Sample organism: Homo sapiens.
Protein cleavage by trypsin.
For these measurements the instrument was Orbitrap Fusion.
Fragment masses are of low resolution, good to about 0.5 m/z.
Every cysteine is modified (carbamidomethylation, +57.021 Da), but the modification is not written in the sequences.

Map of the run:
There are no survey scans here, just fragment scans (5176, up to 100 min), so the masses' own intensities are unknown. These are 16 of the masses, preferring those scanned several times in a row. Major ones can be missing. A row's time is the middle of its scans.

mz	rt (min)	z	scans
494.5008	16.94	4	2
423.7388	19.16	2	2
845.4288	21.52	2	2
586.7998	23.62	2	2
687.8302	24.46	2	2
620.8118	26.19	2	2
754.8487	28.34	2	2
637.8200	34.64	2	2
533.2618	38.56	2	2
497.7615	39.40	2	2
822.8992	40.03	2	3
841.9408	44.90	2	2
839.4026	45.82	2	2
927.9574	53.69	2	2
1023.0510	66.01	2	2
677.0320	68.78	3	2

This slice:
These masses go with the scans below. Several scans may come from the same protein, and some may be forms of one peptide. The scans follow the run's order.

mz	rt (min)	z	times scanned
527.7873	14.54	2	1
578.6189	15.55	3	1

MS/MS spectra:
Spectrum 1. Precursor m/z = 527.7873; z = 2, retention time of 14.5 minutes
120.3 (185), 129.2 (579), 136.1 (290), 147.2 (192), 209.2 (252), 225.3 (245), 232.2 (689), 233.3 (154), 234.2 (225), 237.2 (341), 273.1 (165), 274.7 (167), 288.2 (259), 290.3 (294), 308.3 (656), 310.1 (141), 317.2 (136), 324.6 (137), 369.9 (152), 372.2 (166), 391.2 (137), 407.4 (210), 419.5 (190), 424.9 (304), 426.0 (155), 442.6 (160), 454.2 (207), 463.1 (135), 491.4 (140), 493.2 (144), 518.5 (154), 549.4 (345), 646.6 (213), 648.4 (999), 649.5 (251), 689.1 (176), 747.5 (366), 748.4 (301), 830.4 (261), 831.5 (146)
Assignment: GLHVVTTDGR (0.98)
Peak assignments: 232.2 y2; 290.3 b3-H2O; 308.3 b3; 407.4 b4; 549.4 y5; 648.4 y6; 649.5 y6 isotope; 747.5 y7

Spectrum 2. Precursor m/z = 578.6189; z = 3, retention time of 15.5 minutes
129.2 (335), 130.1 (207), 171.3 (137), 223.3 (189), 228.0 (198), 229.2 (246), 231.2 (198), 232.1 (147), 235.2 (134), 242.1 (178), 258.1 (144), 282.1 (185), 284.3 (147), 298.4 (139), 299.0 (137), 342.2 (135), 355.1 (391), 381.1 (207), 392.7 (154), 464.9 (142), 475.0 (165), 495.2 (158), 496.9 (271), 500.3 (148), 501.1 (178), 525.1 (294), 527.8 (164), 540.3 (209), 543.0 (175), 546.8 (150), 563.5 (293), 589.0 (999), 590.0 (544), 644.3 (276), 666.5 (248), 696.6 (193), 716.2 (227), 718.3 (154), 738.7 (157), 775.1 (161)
Assignment: EAVEEPSSKDVMEKR (0.90)
Peak assignments: 282.1 b3-H2O or y4²⁺; 496.9 y8²⁺; 540.3 y9²⁺ or b5-H2O; 563.5 y4; 589.0 y10²⁺; 644.3 y5-H2O or y11-H2O²⁺; 716.2 b13²⁺; 718.3 y12²⁺

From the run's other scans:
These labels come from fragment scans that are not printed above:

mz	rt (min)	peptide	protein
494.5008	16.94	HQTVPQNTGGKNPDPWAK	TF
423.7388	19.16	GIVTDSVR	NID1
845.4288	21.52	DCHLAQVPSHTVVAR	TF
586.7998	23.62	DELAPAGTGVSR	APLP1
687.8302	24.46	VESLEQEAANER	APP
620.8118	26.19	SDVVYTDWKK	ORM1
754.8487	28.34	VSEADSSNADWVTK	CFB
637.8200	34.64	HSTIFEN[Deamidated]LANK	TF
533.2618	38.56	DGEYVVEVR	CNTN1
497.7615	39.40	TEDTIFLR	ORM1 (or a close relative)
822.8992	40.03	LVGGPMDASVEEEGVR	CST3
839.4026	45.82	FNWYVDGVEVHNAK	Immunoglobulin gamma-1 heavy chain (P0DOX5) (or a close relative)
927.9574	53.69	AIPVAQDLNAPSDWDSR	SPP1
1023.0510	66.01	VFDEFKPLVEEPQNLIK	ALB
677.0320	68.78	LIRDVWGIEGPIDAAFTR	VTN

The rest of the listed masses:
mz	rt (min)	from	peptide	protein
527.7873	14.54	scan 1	GLHVVTTDGR	SORCS3
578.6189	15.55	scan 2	EAVEEPSSKDVMEKR	CHGA
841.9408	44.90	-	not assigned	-